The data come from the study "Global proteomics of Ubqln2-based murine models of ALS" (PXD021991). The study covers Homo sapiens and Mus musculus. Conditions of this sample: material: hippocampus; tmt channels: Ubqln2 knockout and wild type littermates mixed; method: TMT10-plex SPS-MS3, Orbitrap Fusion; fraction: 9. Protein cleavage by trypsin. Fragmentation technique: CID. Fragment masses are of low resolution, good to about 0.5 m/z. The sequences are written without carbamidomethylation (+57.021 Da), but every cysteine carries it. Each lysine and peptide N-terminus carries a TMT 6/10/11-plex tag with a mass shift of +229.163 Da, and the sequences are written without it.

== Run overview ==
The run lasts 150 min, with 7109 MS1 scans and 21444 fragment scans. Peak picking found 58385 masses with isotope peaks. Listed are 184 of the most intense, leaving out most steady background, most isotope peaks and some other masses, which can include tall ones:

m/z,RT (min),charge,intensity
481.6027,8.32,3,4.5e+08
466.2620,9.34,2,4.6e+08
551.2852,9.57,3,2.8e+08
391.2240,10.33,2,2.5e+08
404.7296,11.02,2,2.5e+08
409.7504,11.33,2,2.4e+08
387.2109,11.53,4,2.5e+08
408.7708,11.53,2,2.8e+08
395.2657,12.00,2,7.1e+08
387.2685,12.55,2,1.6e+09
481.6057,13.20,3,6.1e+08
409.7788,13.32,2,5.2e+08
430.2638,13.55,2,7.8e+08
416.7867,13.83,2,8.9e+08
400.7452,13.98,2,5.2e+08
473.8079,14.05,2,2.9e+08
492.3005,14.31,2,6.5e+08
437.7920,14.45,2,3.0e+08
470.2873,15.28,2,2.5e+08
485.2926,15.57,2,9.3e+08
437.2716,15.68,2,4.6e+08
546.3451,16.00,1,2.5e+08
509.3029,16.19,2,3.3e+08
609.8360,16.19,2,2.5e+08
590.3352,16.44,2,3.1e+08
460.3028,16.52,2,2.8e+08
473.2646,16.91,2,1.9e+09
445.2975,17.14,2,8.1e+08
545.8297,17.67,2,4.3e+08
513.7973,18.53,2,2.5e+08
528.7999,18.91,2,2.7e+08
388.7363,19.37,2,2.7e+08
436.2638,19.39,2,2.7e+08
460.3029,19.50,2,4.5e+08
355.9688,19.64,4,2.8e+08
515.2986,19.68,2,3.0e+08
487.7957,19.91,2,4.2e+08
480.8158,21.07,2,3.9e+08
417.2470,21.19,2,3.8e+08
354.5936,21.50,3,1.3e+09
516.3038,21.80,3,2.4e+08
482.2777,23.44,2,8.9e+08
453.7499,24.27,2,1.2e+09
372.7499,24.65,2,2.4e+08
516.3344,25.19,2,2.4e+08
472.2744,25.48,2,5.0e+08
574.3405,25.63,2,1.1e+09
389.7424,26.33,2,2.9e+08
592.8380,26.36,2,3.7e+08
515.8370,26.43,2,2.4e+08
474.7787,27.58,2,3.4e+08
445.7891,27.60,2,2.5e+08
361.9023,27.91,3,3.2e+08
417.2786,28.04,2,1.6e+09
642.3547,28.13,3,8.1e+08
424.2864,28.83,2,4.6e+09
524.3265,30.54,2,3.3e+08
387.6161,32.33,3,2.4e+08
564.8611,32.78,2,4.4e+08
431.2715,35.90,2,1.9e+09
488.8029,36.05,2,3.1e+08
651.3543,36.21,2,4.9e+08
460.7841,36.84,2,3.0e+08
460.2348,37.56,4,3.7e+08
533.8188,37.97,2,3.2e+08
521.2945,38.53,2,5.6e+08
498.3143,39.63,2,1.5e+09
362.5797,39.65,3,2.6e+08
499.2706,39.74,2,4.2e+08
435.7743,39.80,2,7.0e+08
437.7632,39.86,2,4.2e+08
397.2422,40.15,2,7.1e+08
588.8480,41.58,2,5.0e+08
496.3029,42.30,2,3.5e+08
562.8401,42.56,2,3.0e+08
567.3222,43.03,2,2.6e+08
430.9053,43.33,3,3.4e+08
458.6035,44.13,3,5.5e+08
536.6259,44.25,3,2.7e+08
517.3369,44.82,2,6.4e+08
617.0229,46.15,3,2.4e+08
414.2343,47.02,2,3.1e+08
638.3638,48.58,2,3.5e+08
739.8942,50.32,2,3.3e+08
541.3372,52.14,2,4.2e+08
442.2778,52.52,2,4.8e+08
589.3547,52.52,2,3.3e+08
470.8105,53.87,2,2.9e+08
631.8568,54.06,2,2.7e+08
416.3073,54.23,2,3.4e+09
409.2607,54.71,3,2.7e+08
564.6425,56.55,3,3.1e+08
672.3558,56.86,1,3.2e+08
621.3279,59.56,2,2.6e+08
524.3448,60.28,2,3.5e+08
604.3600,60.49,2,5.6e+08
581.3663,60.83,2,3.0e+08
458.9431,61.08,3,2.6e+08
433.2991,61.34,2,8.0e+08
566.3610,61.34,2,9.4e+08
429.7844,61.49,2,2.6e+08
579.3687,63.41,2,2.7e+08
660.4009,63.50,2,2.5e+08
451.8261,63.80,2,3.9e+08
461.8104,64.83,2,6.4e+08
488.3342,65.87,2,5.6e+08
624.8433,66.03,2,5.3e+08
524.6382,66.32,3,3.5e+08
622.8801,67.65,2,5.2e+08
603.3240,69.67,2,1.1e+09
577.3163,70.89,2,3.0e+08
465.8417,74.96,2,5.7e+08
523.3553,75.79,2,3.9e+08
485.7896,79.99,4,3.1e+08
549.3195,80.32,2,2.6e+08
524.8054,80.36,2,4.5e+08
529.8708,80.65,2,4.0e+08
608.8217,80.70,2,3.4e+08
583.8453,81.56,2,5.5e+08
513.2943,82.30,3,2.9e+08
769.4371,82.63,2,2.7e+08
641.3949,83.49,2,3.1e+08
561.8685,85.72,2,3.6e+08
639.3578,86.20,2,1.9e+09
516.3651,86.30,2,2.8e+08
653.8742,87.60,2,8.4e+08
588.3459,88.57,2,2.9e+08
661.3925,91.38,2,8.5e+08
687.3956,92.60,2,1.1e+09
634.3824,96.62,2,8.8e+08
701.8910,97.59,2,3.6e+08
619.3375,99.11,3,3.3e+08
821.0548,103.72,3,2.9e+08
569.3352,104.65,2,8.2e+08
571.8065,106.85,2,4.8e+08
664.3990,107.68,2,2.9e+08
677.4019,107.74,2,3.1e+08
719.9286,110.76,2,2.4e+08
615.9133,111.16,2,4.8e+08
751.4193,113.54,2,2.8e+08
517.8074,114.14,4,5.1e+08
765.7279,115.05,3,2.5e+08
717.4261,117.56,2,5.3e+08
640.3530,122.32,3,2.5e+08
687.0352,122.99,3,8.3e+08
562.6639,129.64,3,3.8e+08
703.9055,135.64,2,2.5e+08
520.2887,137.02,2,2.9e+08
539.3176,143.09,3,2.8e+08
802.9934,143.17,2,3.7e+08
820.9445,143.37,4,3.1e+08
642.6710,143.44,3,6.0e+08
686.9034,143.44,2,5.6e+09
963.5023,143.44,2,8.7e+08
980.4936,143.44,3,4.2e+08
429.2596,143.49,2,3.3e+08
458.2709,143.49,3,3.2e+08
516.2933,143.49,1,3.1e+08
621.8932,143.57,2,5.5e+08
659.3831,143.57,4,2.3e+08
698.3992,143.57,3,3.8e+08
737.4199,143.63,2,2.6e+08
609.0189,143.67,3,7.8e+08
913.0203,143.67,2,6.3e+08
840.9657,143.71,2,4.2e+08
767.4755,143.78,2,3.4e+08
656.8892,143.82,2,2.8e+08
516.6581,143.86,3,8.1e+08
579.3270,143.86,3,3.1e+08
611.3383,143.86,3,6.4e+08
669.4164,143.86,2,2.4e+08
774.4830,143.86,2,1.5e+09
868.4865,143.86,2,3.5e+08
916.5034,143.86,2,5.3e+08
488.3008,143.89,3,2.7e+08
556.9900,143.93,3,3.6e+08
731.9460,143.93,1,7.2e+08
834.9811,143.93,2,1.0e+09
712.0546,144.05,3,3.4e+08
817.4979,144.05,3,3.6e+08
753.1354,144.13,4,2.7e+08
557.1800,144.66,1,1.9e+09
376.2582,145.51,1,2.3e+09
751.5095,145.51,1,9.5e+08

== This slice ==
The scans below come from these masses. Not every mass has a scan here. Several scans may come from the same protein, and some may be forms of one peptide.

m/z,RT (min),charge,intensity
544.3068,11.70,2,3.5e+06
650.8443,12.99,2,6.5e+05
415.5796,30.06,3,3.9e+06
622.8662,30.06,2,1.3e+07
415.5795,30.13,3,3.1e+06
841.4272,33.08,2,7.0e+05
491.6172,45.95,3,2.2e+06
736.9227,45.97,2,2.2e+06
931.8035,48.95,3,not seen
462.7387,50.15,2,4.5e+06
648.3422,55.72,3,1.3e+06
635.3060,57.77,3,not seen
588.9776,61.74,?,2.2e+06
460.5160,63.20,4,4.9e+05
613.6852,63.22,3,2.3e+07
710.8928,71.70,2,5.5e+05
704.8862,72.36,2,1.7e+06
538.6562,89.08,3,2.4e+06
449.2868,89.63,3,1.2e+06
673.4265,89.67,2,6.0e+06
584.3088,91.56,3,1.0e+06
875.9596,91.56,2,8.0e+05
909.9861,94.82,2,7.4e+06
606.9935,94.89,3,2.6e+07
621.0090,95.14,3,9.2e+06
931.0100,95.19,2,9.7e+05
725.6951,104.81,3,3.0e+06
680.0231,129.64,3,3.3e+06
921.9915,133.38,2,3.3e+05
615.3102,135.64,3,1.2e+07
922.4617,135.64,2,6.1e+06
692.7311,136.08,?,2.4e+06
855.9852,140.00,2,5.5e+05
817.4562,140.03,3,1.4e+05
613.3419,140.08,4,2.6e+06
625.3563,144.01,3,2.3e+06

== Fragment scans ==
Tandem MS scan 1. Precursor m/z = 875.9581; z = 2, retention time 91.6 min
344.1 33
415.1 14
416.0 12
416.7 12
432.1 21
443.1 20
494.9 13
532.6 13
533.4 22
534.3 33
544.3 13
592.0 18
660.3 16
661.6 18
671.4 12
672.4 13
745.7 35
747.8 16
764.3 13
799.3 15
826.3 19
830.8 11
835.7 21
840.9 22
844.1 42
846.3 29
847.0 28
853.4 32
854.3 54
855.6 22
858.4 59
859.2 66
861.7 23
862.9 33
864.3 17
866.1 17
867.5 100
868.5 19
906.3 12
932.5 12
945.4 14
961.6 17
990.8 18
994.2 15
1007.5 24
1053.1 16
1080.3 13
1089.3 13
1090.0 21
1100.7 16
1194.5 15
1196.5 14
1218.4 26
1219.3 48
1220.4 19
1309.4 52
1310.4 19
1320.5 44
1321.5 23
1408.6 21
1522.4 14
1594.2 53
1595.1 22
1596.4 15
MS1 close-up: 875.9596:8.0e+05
Top candidate: NVNNSFTVITPCR
ID confidence: almost certain, 99%
Source protein: Diacylglycerol kinase delta (Dgkd, E9PUQ8)
What each peak is:
344.1,b1+
846.3,y7+
1218.4,b9+
533.4,y4+
432.1,y3+
443.1,b2+
1194.5,y10+
415.1,a2+ or y3-NH3+
1080.3,y9+
671.4,b4+

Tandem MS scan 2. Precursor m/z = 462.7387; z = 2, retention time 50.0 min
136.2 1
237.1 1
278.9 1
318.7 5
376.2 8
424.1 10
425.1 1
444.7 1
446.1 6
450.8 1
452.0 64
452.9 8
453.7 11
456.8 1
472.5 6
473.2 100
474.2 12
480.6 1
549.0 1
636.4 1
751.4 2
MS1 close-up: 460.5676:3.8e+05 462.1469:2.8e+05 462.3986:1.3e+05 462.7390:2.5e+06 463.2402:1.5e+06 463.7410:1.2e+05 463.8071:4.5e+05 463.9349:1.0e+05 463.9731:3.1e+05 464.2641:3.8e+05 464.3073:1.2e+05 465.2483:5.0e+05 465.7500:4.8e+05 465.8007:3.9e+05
Top candidate: no reliable match

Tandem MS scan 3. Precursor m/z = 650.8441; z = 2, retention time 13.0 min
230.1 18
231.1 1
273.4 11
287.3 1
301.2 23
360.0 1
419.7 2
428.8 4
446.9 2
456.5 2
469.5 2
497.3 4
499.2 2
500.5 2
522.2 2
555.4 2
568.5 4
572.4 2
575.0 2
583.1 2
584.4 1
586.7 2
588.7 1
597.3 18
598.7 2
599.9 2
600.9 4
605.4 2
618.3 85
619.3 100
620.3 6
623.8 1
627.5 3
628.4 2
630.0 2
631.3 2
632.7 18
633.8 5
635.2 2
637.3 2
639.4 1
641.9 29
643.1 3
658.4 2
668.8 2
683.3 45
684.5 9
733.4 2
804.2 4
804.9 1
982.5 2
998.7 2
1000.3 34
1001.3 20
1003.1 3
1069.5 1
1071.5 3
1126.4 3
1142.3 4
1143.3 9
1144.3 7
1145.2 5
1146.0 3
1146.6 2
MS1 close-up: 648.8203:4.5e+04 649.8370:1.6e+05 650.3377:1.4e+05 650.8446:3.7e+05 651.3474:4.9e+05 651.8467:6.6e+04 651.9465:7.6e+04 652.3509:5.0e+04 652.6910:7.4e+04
Top candidate: APVADGNGSAGR
ID confidence: almost certain, 99%
Source protein: Protein DOP1B (Dop1b, Q3UHQ6)
What each peak is:
618.3,y7+
683.3,b5+
1000.3,y11+
641.9,prec-H2O++
301.2,b1+
1001.3,y11+ 13C
273.4,a1+
568.5,b4+
804.2,y9+
497.3,b3+
1126.4,b11+
733.4,y8+
469.5,a3+
998.7,b9+

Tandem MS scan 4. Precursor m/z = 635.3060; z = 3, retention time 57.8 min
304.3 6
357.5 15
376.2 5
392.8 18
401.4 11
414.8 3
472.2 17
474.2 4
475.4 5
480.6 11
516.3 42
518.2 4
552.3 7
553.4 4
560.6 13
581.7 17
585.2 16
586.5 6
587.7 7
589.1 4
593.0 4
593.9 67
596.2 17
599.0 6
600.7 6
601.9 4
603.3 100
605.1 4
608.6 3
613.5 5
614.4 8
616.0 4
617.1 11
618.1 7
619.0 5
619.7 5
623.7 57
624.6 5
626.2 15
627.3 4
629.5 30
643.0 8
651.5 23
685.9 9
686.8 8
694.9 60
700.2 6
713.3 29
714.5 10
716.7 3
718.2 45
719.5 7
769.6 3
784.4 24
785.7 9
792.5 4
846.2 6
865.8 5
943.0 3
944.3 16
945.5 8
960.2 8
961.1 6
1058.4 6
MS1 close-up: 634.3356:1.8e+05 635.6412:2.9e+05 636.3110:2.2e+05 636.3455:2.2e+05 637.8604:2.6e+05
Top candidate: IELQACNQDSPDER
ID confidence: almost certain, 99%
Source protein: Insulin receptor (Insr, P15208)
What each peak is:
603.3,y5+
593.9,b8++
694.9,b10++
718.2,y6+
516.3,y4+
629.5,prec-H2O+++
713.3,b4+
784.4,b5+
651.5,b9++ or y11-H2O++
392.8,b5++
472.2,b2+
596.2,y10++
944.3,b6+
585.2,b3+ or y5-H2O+
560.6,y9++
480.6,y8++
714.5,b4+ 13C
685.9,b10-H2O++
960.2,y8+
846.2,y7+
961.1,y8+ 13C
700.2,y6-H2O+
1058.4,b7+
304.3,y2+
716.7,y12++

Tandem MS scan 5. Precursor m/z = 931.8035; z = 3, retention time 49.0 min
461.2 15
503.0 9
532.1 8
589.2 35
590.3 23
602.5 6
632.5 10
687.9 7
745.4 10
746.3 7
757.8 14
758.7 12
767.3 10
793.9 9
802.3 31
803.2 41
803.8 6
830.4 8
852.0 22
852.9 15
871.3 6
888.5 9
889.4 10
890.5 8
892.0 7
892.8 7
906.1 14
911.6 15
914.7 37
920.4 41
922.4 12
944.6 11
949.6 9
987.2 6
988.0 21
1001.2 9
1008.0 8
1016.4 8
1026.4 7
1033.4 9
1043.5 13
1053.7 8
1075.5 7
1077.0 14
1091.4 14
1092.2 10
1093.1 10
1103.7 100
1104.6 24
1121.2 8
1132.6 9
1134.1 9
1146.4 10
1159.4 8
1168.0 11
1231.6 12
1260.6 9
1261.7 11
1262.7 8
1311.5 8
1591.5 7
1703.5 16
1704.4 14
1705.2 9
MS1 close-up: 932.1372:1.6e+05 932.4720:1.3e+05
Top candidate: STAGTGASAAAAGGGGSAAVTTSGGVGAGAGTR
ID confidence: highly likely, 90%
Source protein: Arf-GAP with GTPase, ANK repeat and PH domain-containing protein 2 (Agap2, Q3UHD9)
What each peak is:
589.2,y7+
802.3,y10+
852.0,b20++
461.2,y5+
1091.4,y13+
757.8,b18-H2O++
1231.6,b30++
1261.7,y15+
1146.4,b12+
767.3,y19++ or b18++
889.4,y11+
745.4,y9+
1260.6,b14+
532.1,y6+
1262.7,y15+ 13C
1053.7,b25++
1075.5,b11+
687.9,b16++
871.3,y11-H2O+

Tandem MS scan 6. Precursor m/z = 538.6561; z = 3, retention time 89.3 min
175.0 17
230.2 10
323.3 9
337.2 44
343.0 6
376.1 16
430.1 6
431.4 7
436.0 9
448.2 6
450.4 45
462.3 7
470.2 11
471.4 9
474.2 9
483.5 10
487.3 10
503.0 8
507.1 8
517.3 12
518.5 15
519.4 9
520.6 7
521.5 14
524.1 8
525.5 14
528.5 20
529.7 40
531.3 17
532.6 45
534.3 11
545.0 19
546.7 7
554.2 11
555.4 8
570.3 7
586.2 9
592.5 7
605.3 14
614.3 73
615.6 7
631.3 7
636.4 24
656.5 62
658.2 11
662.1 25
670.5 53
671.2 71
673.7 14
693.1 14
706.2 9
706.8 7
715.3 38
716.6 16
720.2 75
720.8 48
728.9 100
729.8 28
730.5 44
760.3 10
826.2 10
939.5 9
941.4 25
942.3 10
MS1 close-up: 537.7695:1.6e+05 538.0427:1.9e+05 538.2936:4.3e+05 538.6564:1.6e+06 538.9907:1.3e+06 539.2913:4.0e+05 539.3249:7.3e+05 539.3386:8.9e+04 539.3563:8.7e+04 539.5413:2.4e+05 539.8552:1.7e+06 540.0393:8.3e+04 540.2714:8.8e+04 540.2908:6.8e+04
Top candidate: ISSRPEGIASIVR
ID confidence: almost certain, 99%
Source protein: MKIAA0297 protein (Tecpr2, Q6ZQE1)
What each peak is:
720.2,b12++
614.3,b10++
671.2,b11++
532.6,prec-H2O+++
450.4,b6++
337.2,b4++
715.3,y7+
941.4,y9+
636.4,y12++
545.0,y5+
175.0,y1+
605.3,b10-H2O++
517.3,b3+
658.2,y6+
942.3,y9+ 13C
474.2,y4+
462.3,y9-H2O++
343.0,b1+
430.1,b2+

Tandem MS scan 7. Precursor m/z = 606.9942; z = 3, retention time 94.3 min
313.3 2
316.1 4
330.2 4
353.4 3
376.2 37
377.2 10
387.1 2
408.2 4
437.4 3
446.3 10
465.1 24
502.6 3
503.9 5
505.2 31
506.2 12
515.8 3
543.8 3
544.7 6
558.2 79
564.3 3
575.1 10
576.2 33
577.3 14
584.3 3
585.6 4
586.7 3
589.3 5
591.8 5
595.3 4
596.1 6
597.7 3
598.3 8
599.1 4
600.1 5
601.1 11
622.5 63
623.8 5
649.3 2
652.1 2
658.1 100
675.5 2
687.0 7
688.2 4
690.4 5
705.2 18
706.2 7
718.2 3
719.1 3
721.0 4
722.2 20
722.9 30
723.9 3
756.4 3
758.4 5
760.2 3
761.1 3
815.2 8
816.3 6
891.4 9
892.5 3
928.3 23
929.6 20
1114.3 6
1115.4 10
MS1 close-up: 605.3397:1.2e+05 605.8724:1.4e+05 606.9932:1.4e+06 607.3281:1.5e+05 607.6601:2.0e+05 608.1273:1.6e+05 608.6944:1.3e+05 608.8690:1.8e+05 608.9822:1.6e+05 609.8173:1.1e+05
Top candidate: EEAQQLWEAEK
ID confidence: almost certain, 99%
Source protein: Protein-tyrosine kinase 2-beta (Ptk2b, Q9QVP9)
What each peak is:
658.1,b9++
558.2,b7++ or y3-H2O+
622.5,b8++
376.2,y1+
576.2,y3+
505.2,y2+
465.1,b6++
928.3,b6+
705.2,y4+
577.3,y3+ 13C
506.2,y2+ 13C
601.1,prec-H2O+++
377.2,y1+ 13C
446.3,y5++
891.4,y5+
815.2,b5+
706.2,y4+ 13C
892.5,y5+ 13C
502.6,y6++

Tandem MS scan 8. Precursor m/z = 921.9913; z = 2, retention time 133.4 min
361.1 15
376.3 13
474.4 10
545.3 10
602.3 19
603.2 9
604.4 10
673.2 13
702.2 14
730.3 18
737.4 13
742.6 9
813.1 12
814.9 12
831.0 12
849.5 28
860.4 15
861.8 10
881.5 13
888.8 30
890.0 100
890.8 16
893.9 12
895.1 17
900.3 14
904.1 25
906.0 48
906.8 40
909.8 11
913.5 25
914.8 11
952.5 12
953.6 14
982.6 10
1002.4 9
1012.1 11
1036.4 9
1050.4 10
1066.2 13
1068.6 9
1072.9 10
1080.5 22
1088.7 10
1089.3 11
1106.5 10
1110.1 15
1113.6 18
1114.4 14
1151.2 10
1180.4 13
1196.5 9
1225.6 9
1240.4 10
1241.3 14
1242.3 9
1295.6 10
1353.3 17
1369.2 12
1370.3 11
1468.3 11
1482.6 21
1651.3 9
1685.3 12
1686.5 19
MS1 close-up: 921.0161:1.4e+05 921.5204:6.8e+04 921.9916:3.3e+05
Top candidate: MIQQTFQQYASLR
ID confidence: almost certain, 99%
Source protein: Protein-tyrosine kinase 2-beta (Ptk2b, Q9QVP9)
What each peak is:
1482.6,y12+
602.3,b3+
1113.6,y9+
730.3,b4+
361.1,b1+
1114.4,y9+ 13C
737.4,y6+
1106.5,b7+
603.2,b3+ 13C

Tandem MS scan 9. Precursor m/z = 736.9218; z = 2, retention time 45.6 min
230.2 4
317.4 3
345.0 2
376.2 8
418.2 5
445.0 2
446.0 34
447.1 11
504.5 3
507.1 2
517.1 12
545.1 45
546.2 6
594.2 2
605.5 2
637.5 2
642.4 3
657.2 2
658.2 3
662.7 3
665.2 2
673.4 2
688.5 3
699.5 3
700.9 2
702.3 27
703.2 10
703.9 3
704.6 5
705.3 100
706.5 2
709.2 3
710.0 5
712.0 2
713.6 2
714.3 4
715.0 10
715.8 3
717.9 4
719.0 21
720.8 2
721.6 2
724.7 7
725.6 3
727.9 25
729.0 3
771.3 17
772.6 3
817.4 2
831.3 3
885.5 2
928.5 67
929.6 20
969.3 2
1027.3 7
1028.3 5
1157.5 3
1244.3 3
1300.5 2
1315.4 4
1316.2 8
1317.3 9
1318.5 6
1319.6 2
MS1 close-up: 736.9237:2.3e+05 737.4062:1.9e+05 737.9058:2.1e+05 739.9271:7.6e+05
Top candidate: SEVPEPTQK
ID confidence: almost certain, 99%
Source protein: Mitogen-activated protein kinase kinase kinase kinase 4 (Map4k4, P97820)
What each peak is:
928.5,y6+
545.1,b3+
446.0,b2+
702.3,y4+
727.9,prec-H2O++
929.6,y6+ 13C
771.3,b5+
517.1,a3+
447.1,b2+ 13C
703.2,y4+ 13C
376.2,y1+
1027.3,y7+
546.2,b3+ 13C
1028.3,y7+ 13C
418.2,a2+
642.4,b4+
831.3,y5+
969.3,b7+

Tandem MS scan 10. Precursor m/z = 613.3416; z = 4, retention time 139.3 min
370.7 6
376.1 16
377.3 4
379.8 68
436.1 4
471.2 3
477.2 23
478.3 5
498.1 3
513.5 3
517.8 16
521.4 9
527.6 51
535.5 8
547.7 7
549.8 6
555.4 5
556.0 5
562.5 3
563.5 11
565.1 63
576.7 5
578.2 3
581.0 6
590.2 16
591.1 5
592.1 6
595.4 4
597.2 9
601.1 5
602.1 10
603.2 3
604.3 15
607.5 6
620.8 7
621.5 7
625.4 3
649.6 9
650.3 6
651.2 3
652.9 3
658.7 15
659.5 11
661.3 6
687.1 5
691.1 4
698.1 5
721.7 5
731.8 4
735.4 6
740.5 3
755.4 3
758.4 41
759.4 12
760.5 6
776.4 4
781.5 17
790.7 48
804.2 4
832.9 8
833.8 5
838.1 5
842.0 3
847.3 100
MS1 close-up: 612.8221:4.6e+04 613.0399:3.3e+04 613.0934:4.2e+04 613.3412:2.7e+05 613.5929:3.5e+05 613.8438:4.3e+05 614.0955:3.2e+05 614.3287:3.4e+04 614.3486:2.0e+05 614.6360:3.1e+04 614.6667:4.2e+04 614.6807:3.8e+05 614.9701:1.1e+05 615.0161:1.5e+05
Top candidate: AQFLDHEIDGSHLPALTK
ID confidence: almost certain, 99%
Source protein: SH3 and multiple ankyrin repeat domains protein 1 (Shank1, D3YZU1)
What each peak is:
847.3,b13++
379.8,y5++
565.1,b13+++
527.6,b12+++
790.7,b12++
758.4,y5+
477.2,y2+
781.5,b12-H2O++
590.2,y3+
376.1,y1+
658.7,b16+++
759.4,y5+ 13C
649.6,b9++
535.5,b7++
478.3,y2+ 13C
591.1,y3+ 13C
804.2,b5+
377.3,y1+ 13C

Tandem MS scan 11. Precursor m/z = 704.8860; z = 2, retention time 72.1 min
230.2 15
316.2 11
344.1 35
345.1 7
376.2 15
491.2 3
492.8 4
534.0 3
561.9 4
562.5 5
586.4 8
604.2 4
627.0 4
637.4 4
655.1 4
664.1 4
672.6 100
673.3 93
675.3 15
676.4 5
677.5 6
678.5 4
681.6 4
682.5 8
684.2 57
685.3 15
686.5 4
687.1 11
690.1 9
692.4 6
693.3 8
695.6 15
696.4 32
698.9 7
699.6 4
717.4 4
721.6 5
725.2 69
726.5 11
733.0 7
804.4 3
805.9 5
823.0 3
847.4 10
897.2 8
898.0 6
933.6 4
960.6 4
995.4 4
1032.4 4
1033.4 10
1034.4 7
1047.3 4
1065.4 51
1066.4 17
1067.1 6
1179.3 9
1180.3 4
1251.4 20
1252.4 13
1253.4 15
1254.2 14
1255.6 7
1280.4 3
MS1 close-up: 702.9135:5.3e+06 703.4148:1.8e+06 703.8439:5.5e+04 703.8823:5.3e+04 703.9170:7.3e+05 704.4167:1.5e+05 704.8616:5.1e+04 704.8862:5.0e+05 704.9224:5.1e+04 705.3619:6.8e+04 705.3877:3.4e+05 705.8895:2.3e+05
Top candidate: NPAGDYWK
ID confidence: highly likely, 95%
Source protein: MKIAA0297 protein (Tecpr2, Q6ZQE1)
What each peak is:
725.2,y3+
684.2,b5+
1065.4,y7+
344.1,b1+
1066.4,y7+ 13C
695.6,prec-H2O++
376.2,y1+
685.3,b5+ 13C
316.2,a1+
1033.4,b7+
847.4,b6+
897.2,y5+
1034.4,b7+ 13C

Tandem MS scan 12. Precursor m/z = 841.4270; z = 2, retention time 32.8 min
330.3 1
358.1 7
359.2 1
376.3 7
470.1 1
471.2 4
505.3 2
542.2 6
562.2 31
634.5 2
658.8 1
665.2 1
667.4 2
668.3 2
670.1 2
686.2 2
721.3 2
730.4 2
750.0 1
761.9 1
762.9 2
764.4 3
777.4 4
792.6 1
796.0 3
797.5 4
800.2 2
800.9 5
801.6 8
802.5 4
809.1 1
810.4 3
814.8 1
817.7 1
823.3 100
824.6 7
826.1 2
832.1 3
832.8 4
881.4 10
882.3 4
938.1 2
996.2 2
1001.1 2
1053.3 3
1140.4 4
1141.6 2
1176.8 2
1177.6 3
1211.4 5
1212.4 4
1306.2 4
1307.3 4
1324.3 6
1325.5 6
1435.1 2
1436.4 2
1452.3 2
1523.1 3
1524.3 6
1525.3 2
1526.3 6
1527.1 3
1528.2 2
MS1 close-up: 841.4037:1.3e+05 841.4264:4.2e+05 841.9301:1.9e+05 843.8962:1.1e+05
Top candidate: QLASGN(+0.98)CSEEK
ID confidence: almost certain, 99%
Source protein: RING finger protein 214 (Rnf214, Q8BFU3)
What each peak is:
562.2,y8-H2O++
881.4,y5+
801.6,b6+
376.3,y1+
542.2,b3+
1211.4,y9+
1140.4,y8+
1212.4,y9+ 13C
802.5,b6+ 13C
882.3,y5+ 13C
471.2,b2+
1053.3,y7+
1177.6,b9+
721.3,y4+
996.2,y6+
686.2,b5+
505.3,y2+

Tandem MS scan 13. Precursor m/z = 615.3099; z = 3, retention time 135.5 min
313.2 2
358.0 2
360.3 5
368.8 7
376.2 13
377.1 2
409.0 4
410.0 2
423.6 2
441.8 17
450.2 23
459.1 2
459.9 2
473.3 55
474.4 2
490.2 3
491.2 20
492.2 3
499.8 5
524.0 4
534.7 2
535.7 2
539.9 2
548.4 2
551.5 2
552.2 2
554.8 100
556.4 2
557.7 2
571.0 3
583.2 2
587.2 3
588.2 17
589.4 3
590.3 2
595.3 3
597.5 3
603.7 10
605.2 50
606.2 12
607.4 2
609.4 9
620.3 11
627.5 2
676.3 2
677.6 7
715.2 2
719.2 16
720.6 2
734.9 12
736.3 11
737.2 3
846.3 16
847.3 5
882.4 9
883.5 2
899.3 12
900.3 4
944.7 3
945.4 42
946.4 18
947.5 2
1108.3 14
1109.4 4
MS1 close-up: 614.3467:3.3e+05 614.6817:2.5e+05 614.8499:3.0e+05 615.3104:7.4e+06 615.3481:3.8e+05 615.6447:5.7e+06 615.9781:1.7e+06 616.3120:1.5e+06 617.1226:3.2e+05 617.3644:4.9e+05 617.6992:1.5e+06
Top candidate: CLDPMVYMNDK
ID confidence: almost certain, 99%
Source protein: Protein-tyrosine kinase 2-beta (Ptk2b, Q9QVP9)
What each peak is:
554.8,b7++
473.3,b6++
605.2,y3+
945.4,b6+
450.2,y5++
491.2,y2+
946.4,b6+ 13C
588.2,y3-NH3+
846.3,b5+
719.2,y4-NH3+ or y10-NH3++
1108.3,b7+
376.2,y1+
606.2,y3+ 13C
899.3,y5+
734.9,b10++
736.3,y4+
620.3,b8++
609.4,prec-H2O+++
499.8,y6++
847.3,b5+ 13C
1109.4,b7+ 13C
900.3,y5+ 13C
587.2,y3-H2O+
589.4,y3-NH3+ 13C
492.2,y2+ 13C
737.2,y4+ 13C
423.6,b5++
377.1,y1+ 13C

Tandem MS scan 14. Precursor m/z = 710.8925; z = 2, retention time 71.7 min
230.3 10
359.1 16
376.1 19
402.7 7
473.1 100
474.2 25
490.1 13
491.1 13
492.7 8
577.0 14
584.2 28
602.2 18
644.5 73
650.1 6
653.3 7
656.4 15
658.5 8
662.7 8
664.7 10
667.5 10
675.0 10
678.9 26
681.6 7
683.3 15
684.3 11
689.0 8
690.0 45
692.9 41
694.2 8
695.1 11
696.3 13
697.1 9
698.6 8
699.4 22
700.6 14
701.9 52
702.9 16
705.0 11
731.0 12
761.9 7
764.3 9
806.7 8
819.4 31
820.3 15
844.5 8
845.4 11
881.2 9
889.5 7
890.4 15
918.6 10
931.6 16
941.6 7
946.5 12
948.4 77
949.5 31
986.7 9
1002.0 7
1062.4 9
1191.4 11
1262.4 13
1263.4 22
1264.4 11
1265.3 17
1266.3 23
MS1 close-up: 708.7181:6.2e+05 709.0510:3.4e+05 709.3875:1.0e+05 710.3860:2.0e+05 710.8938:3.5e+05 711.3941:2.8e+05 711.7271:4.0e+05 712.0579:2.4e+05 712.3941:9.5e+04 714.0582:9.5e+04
Top candidate: EMSLEEPK
ID confidence: almost certain, 99%
Source protein: Pre-mRNA-splicing factor SLU7 (Slu7, Q8BHJ9)
What each peak is:
473.1,y2+
948.4,b6+
701.9,prec-H2O++
690.0,b4+
819.4,b5+
949.5,b6+ 13C
584.2,y3-H2O+
474.2,y2+ 13C
376.1,y1+
602.2,y3+
359.1,b1+
931.6,y6+
820.3,b5+ 13C
577.0,b3+
490.1,b2+
731.0,y4+
1062.4,y7+
844.5,y5+

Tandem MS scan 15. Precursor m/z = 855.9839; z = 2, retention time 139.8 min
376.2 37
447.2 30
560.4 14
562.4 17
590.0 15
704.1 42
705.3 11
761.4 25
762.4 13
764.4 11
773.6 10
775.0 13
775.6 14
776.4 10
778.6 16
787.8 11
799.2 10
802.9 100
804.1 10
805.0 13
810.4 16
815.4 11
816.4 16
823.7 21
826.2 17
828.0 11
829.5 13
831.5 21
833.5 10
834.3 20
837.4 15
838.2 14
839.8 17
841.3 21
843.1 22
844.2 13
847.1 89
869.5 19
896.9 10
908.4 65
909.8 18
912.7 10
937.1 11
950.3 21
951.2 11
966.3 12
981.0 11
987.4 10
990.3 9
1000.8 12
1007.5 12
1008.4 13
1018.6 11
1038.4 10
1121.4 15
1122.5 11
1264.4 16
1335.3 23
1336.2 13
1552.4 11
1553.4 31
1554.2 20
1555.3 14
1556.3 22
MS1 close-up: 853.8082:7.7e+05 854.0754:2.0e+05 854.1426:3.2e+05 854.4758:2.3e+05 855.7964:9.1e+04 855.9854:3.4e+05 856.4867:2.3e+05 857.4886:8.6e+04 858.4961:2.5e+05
Top candidate: SCLNVFSNLAK
ID confidence: almost certain, 99%
Source protein: Intermembrane lipid transfer protein VPS13C (Vps13c, Q8BX70)
What each peak is:
847.1,prec-H2O++
908.4,y6+
704.1,b4+
376.2,y1+
447.2,y2+
761.4,y5+
950.3,b6+
1264.4,b9+
590.0,b3+
1121.4,y8+
560.4,y3+
762.4,y5+ 13C
1007.5,y7+
951.2,b6+ 13C
1122.5,y8+ 13C
705.3,b4+ 13C

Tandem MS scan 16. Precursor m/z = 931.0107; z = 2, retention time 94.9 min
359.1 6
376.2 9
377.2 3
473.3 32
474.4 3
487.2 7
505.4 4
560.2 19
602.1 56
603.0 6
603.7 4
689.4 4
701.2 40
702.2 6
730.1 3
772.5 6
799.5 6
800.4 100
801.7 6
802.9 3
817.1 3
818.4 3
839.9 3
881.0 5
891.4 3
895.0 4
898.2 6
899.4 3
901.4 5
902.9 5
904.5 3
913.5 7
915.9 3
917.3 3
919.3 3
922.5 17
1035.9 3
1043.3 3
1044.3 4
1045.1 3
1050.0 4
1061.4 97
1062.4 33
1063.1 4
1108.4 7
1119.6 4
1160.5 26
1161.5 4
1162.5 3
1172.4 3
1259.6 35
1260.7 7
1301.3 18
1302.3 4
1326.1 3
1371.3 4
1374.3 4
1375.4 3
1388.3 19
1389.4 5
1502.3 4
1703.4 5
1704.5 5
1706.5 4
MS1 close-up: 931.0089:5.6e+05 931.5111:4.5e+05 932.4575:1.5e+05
Top candidate: EQDVVPFQESPK
ID confidence: almost certain, 99%
Source protein: SH3 and multiple ankyrin repeat domains protein 1 (Shank1, D3YZU1)
What each peak is:
800.4,b5+
1061.4,y7+
602.1,b3+
701.2,b4+
1259.6,y9+
1062.4,y7+ 13C
473.3,y2+
1160.5,y8+
560.2,y3+
1388.3,b10+
1301.3,b9+
376.2,y1+
487.2,b2+
1260.7,y9+ 13C
603.0,b3+ 13C
772.5,a5+
702.2,b4+ 13C
1389.4,b10+ 13C
1302.3,b9+ 13C
1161.5,y8+ 13C
689.4,y4+
474.4,y2+ 13C
1172.4,b8+
1043.3,y7-H2O+
377.2,y1+ 13C

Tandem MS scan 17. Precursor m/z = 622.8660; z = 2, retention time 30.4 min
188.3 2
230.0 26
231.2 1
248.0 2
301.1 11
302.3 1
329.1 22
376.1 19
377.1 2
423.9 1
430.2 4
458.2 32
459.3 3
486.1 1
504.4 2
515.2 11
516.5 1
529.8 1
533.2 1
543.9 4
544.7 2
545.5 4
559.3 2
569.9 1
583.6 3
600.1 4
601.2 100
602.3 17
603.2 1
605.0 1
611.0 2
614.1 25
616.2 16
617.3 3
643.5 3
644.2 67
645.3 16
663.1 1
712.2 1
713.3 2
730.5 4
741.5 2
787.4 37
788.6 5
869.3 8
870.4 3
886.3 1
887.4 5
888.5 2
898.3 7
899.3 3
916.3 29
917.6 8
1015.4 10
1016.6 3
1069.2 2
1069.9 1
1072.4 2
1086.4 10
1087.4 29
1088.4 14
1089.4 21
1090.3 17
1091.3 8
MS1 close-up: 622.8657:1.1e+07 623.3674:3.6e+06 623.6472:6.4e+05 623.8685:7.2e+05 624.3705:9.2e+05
Top candidate: VEGEPQK
ID confidence: almost certain, 99%
Source protein: SH3 and multiple ankyrin repeat domains protein 1 (Shank1, D3YZU1)
What each peak is:
601.2,y3+
644.2,b4+
787.4,y5+
458.2,b2+
916.3,y6+
329.1,b1+
376.1,y1+
602.3,y3+ 13C
645.3,b4+ 13C
515.2,b3+
301.1,a1+
869.3,b6+
898.3,y6-H2O+
788.6,y5+ 13C
430.2,a2+
870.4,b6+ 13C
459.3,b2+ 13C
377.1,y1+ 13C

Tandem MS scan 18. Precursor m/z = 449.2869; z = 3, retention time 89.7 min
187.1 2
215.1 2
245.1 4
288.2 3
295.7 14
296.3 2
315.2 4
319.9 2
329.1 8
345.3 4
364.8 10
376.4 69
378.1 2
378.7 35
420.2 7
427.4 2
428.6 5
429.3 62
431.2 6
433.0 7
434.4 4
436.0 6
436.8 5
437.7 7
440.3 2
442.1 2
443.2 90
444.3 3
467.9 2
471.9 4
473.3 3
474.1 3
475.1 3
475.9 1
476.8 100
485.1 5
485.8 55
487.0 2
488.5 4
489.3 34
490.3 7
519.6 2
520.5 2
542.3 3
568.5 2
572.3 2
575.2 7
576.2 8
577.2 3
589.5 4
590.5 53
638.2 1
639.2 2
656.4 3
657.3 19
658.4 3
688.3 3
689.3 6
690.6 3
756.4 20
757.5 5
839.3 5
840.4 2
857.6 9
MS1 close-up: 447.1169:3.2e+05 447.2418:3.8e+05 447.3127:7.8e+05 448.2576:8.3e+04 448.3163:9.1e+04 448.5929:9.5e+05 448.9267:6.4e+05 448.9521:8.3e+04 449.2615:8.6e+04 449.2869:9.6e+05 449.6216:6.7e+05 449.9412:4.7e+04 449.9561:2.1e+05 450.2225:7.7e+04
Top candidate: AIQDVTIK
ID confidence: almost certain, 98%
Source protein: RING finger protein 214 (Rnf214, Q8BFU3)
What each peak is:
476.8,b7-H2O++
443.2,prec-H2O+++
376.4,y1+
429.3,b6++
485.8,b7++
590.5,y3+
378.7,b5++
489.3,y2+
756.4,b5+
657.3,b4+
295.7,y3++
857.6,b6+
490.3,y2+ 13C
757.5,b5+ 13C
345.3,y4++
658.4,b4+ 13C
542.3,b3+

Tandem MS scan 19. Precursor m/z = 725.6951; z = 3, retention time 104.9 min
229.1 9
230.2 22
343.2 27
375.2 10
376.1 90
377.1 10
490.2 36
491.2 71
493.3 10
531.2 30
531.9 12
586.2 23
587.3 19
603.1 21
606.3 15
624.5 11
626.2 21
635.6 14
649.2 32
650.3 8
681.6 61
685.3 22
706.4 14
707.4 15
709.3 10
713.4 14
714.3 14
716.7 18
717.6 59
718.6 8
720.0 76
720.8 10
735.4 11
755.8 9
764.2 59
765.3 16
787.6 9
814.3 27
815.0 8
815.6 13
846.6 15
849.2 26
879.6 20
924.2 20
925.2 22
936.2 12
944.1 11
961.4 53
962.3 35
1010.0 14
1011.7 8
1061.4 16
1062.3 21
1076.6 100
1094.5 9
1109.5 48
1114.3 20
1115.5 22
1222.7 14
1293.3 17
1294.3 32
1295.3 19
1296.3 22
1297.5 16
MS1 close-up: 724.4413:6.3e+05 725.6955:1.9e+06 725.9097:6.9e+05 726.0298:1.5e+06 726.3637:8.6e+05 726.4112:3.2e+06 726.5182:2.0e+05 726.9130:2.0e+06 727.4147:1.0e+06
Top candidate: GVAEVENGEHCDFTILR
ID confidence: almost certain, 99%
Source protein: Septin-7 (Septin7, O55131)
What each peak is:
681.6,y11++
764.2,y6+ or b12++
649.2,y5+
531.2,y8++
814.3,b6+
586.2,b4+
685.3,b5+
626.2,b10++
924.2,y7+
1114.3,b9+
1061.4,y8+
706.4,b11++
493.3,b8++
650.3,y5+ 13C

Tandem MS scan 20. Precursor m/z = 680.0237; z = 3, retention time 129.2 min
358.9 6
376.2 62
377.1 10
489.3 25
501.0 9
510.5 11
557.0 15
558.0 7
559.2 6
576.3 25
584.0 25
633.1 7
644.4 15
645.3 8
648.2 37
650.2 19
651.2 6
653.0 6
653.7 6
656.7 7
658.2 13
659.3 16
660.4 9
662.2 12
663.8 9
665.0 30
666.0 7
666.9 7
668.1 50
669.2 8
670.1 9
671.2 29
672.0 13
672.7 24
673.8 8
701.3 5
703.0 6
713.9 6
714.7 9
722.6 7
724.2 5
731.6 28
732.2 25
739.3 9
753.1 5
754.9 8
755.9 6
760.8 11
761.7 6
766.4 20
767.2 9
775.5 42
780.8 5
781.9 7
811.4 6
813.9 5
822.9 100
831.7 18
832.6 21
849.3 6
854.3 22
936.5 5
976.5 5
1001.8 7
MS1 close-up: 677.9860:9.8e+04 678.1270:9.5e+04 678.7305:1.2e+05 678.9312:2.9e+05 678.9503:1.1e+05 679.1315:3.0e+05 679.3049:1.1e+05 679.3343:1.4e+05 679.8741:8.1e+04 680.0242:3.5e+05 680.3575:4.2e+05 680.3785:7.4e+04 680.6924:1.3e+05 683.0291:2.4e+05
Top candidate: GFSEGAASTFDYSLK
ID confidence: almost certain, 99%
Source protein: Intermembrane lipid transfer protein VPS13C (Vps13c, Q8BX70)
What each peak is:
822.9,b14-H2O++
376.2,y1+
775.5,b13++
576.3,y3+
732.2,b12++
489.3,y2+
854.3,y5+
766.4,b13-H2O++
650.2,b4+ or b11++
831.7,b14++
377.1,y1+ 13C
739.3,y4+
849.3,b7+
936.5,b8+

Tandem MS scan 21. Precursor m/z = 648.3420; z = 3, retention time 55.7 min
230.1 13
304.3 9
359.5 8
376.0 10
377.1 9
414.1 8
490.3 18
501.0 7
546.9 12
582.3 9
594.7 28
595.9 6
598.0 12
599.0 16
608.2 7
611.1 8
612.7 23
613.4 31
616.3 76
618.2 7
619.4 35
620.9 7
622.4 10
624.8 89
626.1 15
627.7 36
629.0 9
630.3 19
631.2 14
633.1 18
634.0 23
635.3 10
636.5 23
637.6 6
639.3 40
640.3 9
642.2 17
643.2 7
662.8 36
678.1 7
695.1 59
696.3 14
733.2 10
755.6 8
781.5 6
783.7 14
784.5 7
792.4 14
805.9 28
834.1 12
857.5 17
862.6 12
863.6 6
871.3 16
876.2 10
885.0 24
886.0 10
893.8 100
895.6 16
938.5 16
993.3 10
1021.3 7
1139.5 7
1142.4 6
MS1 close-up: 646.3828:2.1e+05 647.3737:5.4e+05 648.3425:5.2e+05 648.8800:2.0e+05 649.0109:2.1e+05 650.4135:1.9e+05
Top candidate: FLENCQARPPPAGTR
ID confidence: almost certain, 99%
Source protein: SH3 and multiple ankyrin repeat domains protein 1 (Shank1, D3YZU1)
What each peak is:
624.8,b8++
695.1,y7+
662.8,y12++
619.4,b3+
805.9,b12++
885.0,b14++
490.3,b2+
783.7,y14++
696.3,y7+ 13C
546.9,b7++
733.2,b4+

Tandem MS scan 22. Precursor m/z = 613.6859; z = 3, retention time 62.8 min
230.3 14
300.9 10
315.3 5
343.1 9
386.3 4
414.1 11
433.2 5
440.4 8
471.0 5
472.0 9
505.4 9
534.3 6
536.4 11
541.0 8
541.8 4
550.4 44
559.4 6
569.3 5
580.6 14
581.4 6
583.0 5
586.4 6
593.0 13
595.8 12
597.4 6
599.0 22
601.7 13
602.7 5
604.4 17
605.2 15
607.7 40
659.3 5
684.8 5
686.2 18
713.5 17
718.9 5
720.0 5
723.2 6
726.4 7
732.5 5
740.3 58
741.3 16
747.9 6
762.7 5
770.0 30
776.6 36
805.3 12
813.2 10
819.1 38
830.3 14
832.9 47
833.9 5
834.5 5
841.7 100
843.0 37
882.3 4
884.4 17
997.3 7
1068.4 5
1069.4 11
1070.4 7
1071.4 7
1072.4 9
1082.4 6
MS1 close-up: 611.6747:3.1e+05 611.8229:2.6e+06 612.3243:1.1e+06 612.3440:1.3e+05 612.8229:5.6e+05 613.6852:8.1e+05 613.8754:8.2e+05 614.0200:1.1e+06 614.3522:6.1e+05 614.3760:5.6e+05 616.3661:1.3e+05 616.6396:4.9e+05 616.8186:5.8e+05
Top candidate: ALGTSGNLRPGPSGGLR
ID confidence: almost certain, 99%
Source protein: SH3 and multiple ankyrin repeat domains protein 1 (Shank1, D3YZU1)
What each peak is:
740.3,y8+
832.9,b16++
550.4,b9++
607.7,prec-H2O+++
776.6,b15++
770.0,y16++
599.0,b10++
713.5,y15++
741.3,y8+ 13C
830.3,b7+
414.1,b2+
505.4,y10++
747.9,b14++
586.4,y6+
569.3,y6-NH3+
659.3,b5+
386.3,a2+

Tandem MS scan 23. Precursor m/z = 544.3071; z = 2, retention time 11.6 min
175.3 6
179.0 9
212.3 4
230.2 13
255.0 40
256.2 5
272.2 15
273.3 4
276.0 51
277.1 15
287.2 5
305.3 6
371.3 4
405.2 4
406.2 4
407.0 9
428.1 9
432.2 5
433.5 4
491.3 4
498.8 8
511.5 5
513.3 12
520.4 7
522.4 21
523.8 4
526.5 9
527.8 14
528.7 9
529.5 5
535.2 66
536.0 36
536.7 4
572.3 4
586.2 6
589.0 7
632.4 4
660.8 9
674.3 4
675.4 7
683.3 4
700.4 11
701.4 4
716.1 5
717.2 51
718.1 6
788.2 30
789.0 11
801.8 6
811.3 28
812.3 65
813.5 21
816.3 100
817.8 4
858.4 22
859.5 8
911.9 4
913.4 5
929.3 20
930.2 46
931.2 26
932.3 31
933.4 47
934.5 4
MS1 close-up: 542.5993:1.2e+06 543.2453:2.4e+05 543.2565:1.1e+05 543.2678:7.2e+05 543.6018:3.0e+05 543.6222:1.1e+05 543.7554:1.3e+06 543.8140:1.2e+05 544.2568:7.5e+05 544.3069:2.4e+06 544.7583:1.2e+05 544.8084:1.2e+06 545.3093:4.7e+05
Top candidate: GTNSAGVPR
ID confidence: almost certain, 99%
Source protein: Synaptic vesicle 2-related protein (Svop, Q8BFT9)
What each peak is:
816.3,b7+
535.2,prec-H2O++
717.2,b6+
272.2,y2+
700.4,y7+
428.1,y4+
718.1,b6+ 13C
586.2,y6+
287.2,b1+
913.4,b8+
572.3,b4-NH3+
683.3,y7-NH3+
701.4,y7+ 13C
371.3,y3+
632.4,a5+

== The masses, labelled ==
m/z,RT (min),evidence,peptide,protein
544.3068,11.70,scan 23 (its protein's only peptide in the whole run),GTNSAGVPR,Svop (rests on one peptide)
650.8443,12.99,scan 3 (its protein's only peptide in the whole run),APVADGNGSAGR,Dop1b (rests on one peptide)
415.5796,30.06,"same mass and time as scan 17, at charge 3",VEGEPQK,Shank1
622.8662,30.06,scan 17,VEGEPQK,Shank1
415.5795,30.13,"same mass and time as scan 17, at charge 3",VEGEPQK,Shank1
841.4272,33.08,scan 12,QLASGN(+0.98)CSEEK,Rnf214
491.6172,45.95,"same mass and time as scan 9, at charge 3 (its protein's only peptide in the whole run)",SEVPEPTQK,Map4k4 (rests on one peptide)
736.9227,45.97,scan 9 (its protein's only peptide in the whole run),SEVPEPTQK,Map4k4 (rests on one peptide)
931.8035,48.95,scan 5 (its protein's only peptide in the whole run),STAGTGASAAAAGGGGSAAVTTSGGVGAGAGTR,Agap2 (rests on one peptide)
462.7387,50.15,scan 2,not assigned,-
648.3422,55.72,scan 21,FLENCQARPPPAGTR,Shank1
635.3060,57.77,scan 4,IELQACNQDSPDER,Insr
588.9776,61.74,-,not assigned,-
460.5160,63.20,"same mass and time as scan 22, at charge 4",ALGTSGNLRPGPSGGLR,Shank1
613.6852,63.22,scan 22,ALGTSGNLRPGPSGGLR,Shank1
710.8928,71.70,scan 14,EMSLEEPK,Slu7
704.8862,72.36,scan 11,NPAGDYWK,Tecpr2
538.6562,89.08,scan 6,ISSRPEGIASIVR,Tecpr2
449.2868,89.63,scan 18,AIQDVTIK,Rnf214
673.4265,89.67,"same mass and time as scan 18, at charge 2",AIQDVTIK,Rnf214
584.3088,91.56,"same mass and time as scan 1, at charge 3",NVNNSFTVITPCR,Dgkd
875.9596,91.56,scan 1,NVNNSFTVITPCR,Dgkd
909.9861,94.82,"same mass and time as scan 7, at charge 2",EEAQQLWEAEK,Ptk2b
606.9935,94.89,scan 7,EEAQQLWEAEK,Ptk2b
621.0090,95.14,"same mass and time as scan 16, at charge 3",EQDVVPFQESPK,Shank1
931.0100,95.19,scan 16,EQDVVPFQESPK,Shank1
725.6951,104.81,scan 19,GVAEVENGEHCDFTILR,Septin7
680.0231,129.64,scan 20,GFSEGAASTFDYSLK,Vps13c
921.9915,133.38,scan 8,MIQQTFQQYASLR,Ptk2b
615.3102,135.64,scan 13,CLDPMVYMNDK,Ptk2b
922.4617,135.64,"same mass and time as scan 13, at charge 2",CLDPMVYMNDK,Ptk2b
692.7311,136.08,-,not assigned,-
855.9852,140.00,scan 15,SCLNVFSNLAK,Vps13c
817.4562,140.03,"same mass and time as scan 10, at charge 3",AQFLDHEIDGSHLPALTK,Shank1
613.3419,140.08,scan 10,AQFLDHEIDGSHLPALTK,Shank1
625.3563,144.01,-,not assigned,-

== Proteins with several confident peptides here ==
- Scans 6 and 11: 2 peptides of MKIAA0297 protein (Tecpr2, Q6ZQE1). These scans cover residues 359-371 and 1364-1371 of its 1431 residues.
- Scans 7, 8 and 13: 3 peptides of Protein-tyrosine kinase 2-beta (Ptk2b, Q9QVP9). These scans cover residues 230-242, 791-801 and 828-838 of its 1009 residues.
- Scans 10, 16, 17, 21 and 22: 5 peptides of SH3 and multiple ankyrin repeat domains protein 1 (Shank1, D3YZU1). These scans cover residues 404-415, 1124-1130, 1500-1514, 1767-1783 and 2123-2140 of its 2167 residues.
- Scans 12 and 18: 2 peptides of RING finger protein 214 (Rnf214, Q8BFU3). These scans cover residues 143-153 and 278-285 of its 668 residues.
- Scans 15 and 20: 2 peptides of Intermembrane lipid transfer protein VPS13C (Vps13c, Q8BX70). These scans cover residues 2389-2414 of its 3748 residues.